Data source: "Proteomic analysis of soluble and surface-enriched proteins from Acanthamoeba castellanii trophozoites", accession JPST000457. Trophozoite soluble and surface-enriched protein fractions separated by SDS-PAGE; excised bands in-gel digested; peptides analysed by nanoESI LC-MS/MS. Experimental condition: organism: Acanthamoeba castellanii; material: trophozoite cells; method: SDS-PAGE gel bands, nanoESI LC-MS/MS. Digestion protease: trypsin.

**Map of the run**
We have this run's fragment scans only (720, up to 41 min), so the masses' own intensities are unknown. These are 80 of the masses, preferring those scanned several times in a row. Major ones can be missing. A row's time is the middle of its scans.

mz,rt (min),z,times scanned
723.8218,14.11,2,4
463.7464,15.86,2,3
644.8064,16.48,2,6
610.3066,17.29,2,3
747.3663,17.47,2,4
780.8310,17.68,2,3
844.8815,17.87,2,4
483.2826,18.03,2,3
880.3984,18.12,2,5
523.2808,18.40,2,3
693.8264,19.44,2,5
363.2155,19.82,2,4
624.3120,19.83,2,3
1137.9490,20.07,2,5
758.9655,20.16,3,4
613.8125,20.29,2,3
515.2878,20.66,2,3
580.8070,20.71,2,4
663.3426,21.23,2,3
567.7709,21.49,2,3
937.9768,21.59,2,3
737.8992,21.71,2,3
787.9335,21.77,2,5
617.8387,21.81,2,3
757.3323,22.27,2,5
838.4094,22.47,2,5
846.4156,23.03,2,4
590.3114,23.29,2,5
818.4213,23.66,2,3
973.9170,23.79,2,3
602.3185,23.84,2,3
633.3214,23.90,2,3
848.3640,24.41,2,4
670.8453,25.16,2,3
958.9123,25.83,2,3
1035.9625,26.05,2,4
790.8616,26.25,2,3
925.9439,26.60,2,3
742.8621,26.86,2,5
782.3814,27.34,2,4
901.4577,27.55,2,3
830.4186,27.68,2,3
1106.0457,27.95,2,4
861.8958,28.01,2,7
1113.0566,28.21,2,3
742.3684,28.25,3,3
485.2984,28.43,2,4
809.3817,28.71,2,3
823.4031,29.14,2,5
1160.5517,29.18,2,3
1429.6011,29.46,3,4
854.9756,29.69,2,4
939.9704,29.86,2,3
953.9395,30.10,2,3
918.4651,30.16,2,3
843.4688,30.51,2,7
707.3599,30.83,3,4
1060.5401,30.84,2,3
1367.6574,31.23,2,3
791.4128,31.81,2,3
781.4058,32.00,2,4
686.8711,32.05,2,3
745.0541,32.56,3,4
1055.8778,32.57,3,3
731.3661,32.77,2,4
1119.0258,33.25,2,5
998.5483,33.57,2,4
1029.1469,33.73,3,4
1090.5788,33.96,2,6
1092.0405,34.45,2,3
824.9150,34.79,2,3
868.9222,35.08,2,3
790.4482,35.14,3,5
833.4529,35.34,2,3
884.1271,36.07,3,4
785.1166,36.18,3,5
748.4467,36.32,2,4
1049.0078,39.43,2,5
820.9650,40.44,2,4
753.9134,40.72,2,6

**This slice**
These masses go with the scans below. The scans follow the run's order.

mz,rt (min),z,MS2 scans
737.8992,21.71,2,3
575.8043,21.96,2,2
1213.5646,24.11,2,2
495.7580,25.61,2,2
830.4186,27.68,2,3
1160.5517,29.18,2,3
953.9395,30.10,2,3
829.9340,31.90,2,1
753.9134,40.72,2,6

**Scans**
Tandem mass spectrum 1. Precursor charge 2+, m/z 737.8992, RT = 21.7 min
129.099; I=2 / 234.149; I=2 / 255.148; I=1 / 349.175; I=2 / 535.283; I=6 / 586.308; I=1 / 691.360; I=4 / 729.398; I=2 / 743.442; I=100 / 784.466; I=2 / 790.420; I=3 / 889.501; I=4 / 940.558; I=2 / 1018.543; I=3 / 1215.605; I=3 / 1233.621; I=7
Interpretation: KINTEVVGVSVDSK (0.99)
Interpreted peaks: 1233.621 -> y12, 691.360 -> y7, 889.501 -> y9, 790.420 -> y8, 1018.543 -> y10, 1215.605 -> y12-H2O, 784.466 -> b7, 234.149 -> y2, 940.558 -> b9, 729.398 -> parent-NH3(2+), 349.175 -> y3, 586.308 -> b5

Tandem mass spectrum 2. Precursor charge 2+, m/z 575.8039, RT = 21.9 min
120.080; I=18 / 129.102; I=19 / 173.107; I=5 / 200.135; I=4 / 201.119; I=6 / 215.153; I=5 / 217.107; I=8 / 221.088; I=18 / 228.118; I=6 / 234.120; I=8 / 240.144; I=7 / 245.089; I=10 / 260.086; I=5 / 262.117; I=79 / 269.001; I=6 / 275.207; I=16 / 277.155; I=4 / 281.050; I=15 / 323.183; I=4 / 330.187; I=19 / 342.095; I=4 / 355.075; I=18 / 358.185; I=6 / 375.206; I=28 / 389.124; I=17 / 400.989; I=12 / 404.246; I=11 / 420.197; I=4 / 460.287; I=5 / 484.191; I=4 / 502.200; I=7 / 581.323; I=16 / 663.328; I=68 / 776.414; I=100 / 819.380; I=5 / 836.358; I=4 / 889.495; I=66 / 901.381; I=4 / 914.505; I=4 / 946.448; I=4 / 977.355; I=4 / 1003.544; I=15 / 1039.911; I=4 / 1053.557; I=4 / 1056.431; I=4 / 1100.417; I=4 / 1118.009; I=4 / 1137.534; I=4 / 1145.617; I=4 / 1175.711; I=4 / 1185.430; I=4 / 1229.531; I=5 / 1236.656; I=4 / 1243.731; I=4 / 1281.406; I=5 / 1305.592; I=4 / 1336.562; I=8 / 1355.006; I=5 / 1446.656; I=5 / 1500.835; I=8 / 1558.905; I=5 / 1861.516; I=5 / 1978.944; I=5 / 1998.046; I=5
Interpretation: unknown

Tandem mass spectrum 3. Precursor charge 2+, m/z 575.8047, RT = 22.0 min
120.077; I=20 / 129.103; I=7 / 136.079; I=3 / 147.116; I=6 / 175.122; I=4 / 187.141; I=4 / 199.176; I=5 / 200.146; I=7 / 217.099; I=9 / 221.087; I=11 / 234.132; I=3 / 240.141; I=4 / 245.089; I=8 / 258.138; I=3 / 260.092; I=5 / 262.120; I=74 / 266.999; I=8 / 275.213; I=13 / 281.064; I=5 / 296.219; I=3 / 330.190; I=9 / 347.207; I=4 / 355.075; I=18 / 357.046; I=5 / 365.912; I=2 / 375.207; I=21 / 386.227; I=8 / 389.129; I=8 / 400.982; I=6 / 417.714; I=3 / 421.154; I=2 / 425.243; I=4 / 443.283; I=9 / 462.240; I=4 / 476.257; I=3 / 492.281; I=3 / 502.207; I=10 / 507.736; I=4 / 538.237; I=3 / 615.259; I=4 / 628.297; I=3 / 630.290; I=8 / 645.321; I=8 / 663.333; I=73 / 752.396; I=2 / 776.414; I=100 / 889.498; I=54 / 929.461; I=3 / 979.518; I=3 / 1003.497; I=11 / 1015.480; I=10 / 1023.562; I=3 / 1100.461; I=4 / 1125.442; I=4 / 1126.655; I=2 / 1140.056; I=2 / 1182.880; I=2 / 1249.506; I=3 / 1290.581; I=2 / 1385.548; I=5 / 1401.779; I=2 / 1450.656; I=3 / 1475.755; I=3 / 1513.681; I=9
Interpretation: no confident match

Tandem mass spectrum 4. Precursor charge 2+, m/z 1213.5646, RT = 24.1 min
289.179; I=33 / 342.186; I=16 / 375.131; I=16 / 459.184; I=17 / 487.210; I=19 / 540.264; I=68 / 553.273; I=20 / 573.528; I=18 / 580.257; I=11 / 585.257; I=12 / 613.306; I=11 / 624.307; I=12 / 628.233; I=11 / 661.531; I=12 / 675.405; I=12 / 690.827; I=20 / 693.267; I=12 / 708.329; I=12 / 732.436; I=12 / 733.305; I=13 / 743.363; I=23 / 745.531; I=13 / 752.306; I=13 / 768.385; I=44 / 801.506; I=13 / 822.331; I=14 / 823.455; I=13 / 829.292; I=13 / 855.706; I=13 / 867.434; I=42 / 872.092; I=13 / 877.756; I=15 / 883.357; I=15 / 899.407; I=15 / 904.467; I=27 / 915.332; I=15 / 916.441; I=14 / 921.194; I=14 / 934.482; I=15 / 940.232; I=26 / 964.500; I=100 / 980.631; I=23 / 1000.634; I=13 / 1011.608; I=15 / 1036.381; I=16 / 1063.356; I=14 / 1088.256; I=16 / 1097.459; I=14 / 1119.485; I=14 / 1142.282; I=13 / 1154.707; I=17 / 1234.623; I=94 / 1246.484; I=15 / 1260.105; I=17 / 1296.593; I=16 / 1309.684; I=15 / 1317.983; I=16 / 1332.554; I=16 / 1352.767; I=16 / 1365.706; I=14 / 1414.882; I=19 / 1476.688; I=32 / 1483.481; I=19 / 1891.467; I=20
Interpretation: SNGDITM(+15.99)DTQLGVNPVIDNHGGR (0.90)
Interpreted peaks: 964.500 -> y9, 1234.623 -> y12, 540.264 -> y5, 768.385 -> y7, 867.434 -> y8, 487.210 -> b5

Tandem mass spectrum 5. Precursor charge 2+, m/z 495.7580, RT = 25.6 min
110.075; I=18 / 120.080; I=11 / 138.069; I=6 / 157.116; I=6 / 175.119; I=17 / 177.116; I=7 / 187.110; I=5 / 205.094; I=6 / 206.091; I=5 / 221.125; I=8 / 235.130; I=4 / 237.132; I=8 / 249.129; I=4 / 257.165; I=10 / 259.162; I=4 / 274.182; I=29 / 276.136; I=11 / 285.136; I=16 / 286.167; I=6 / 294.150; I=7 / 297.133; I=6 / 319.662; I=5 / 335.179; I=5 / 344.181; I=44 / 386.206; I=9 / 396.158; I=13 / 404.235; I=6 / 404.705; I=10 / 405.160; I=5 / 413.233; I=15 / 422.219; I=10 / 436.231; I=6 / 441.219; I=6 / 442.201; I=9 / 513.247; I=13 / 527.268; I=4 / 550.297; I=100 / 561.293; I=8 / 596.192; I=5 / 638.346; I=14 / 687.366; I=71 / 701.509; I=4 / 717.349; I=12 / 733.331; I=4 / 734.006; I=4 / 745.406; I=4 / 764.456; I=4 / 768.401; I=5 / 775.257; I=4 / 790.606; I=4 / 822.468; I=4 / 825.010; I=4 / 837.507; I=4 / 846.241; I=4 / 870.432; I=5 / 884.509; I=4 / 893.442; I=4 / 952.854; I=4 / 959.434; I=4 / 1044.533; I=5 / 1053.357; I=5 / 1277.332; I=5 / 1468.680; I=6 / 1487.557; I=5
Interpretation: FGVHFEVR (0.90)
Interpreted peaks: 550.297 -> y4, 687.366 -> y5, 344.181 -> y5(2+), 274.182 -> y2, 175.119 -> y1, 513.247 -> internal VHFE, 717.349 -> b6, 120.080 -> F immonium, 257.165 -> y2-NH3, 386.206 -> y3-NH3, 237.132 -> internal VH, 441.219 -> b4, 205.094 -> b2, 768.401 -> y6-H2O, 335.179 -> y5-H2O(2+)

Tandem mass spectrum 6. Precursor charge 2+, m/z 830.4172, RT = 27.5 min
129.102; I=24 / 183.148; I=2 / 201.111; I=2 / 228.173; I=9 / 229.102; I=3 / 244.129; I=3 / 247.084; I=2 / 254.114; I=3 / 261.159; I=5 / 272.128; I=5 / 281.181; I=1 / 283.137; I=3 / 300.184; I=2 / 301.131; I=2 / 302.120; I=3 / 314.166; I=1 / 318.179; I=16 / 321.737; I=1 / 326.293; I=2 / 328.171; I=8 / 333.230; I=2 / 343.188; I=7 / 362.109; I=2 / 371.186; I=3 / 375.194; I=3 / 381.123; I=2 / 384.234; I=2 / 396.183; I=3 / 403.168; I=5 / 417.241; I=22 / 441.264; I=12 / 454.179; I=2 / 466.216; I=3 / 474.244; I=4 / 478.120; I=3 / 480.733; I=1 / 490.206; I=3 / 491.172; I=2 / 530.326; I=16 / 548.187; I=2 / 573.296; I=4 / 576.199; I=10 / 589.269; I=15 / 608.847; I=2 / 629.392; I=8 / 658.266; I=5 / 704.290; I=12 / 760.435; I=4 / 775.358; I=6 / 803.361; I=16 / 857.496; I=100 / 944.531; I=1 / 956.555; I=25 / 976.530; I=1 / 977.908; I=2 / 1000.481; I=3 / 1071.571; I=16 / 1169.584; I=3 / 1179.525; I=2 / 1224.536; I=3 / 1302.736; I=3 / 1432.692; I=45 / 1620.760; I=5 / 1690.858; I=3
Interpretation: VKDMDDVPMVLVGNK (0.99)
Interpreted peaks: 857.496 -> y8, 1432.692 -> y13, 956.555 -> y9, 129.102 -> y1-H2O, 417.241 -> y4, 1071.571 -> y10, 530.326 -> y5, 318.179 -> y3, 803.361 -> b7, 589.269 -> b5, 704.290 -> b6, 228.173 -> b2, 328.171 -> internal VPM, 629.392 -> y6, 261.159 -> y2, 760.435 -> y7, 474.244 -> b4, 229.102 -> internal PM, 244.129 -> y2-NH3, 1169.584 -> y11-NH3

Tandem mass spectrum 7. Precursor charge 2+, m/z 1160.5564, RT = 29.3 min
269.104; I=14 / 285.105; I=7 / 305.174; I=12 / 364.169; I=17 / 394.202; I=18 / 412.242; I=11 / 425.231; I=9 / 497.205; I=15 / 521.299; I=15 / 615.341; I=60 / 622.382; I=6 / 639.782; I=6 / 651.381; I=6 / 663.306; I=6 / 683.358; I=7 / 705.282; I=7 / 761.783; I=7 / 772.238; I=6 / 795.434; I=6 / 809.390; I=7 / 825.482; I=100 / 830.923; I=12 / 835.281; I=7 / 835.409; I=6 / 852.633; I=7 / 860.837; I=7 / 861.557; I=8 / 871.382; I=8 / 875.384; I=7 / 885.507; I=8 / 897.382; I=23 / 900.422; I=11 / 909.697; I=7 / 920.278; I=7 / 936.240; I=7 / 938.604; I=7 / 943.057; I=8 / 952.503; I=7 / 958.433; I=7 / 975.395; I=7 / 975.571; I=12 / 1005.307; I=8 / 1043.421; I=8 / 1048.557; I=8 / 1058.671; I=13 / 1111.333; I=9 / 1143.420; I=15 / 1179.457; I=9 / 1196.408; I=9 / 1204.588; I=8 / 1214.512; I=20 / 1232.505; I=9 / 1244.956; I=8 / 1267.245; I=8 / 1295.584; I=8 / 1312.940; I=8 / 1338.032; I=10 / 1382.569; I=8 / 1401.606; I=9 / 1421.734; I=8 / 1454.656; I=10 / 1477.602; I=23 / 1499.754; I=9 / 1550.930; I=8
Interpretation: HMLDDVDADSDAPIPLPNVTGK (0.60)
Interpreted peaks: 825.482 -> y8, 615.341 -> y6, 1477.602 -> b14-H2O, 897.382 -> b8, 269.104 -> b2, 1382.569 -> b13

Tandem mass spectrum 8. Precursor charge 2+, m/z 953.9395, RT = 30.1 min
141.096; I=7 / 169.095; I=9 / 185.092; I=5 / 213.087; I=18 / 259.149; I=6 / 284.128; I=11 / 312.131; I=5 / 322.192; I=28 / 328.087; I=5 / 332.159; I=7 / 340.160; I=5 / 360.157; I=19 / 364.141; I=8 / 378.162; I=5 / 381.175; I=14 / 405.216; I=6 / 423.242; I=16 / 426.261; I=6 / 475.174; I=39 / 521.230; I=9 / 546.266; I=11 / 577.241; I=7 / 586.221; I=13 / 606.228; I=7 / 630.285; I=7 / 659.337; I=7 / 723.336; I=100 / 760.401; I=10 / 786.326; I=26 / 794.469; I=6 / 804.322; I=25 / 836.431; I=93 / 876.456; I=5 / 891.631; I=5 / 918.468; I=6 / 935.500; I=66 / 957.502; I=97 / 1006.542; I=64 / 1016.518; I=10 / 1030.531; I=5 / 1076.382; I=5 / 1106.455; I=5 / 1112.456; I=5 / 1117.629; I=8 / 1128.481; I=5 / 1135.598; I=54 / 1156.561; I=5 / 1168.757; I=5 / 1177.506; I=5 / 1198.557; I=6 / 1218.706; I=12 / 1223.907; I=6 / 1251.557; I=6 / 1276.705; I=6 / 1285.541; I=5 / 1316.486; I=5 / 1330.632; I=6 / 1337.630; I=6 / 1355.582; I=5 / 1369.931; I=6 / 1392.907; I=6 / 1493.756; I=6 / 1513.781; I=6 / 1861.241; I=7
Interpretation: PAPDFDEEAVLGQDFTR (0.90)
Interpreted peaks: 723.336 -> y6, 836.431 -> y7, 935.500 -> y8, 1006.542 -> y9, 1135.598 -> y10, 360.157 -> internal PDF, 423.242 -> y3, 381.175 -> b4, 284.128 -> internal APD, 169.095 -> b2, 521.230 -> y4-NH3, 918.468 -> y8-NH3

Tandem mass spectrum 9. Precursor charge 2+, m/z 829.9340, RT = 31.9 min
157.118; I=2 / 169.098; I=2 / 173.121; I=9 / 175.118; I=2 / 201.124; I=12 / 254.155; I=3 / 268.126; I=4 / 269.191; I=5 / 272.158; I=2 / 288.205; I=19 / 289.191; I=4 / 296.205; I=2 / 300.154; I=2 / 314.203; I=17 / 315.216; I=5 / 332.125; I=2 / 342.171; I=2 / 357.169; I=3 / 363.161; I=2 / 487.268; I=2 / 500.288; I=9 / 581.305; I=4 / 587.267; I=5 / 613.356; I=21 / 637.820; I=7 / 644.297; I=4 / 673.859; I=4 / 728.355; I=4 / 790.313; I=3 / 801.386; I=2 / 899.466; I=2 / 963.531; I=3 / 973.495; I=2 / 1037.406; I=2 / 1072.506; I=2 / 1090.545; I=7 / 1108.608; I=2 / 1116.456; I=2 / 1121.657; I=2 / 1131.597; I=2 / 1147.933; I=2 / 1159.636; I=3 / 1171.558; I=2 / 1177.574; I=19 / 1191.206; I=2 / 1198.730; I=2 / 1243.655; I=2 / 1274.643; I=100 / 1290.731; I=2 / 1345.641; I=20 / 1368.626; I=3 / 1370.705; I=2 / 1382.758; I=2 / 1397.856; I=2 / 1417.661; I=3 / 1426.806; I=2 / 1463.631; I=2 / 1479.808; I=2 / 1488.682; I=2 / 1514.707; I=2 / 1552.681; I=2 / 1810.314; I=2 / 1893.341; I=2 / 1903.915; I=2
Interpretation: SIIAPSTFNDLPDLR (0.99)
Interpreted peaks: 1274.643 -> y11, 613.356 -> y5, 1177.574 -> y10, 288.205 -> y2, 314.203 -> b3, 201.124 -> b2, 500.288 -> y4, 1090.545 -> y9, 637.820 -> y11(2+), 175.118 -> y1, 169.098 -> internal AP

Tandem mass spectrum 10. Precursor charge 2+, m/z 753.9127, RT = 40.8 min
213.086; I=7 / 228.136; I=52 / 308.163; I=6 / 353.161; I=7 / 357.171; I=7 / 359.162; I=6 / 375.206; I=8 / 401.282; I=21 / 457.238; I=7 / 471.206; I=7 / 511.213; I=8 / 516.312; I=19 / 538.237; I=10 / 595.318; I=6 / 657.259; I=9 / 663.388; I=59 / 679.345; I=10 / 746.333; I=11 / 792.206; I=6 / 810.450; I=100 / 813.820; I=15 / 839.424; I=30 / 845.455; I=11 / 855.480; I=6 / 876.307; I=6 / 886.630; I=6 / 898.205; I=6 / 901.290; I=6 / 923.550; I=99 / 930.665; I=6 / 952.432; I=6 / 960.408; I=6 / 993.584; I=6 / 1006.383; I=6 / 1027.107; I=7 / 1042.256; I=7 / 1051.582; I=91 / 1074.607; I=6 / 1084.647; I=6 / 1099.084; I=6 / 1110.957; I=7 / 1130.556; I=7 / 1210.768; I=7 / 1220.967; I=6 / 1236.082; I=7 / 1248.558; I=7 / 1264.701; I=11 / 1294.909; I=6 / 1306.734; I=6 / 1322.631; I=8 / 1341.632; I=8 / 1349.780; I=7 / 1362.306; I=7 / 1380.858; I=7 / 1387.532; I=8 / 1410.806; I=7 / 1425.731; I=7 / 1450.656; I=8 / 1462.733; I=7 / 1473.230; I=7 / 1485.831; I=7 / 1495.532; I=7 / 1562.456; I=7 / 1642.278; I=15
Interpretation: INVEQIFFDLIR (0.99)
Interpreted peaks: 810.450 -> y6, 923.550 -> y7, 1051.582 -> y8, 663.388 -> y5, 228.136 -> b2, 401.282 -> y3, 516.312 -> y4

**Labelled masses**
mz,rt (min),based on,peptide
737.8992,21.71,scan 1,KINTEVVGVSVDSK
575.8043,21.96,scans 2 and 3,no label
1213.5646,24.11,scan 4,SNGDITM(+15.99)DTQLGVNPVIDNHGGR
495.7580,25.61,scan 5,FGVHFEVR
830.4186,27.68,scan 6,VKDMDDVPMVLVGNK
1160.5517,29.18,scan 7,HMLDDVDADSDAPIPLPNVTGK (uncertain)
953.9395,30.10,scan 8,PAPDFDEEAVLGQDFTR
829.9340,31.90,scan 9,SIIAPSTFNDLPDLR
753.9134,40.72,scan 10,INVEQIFFDLIR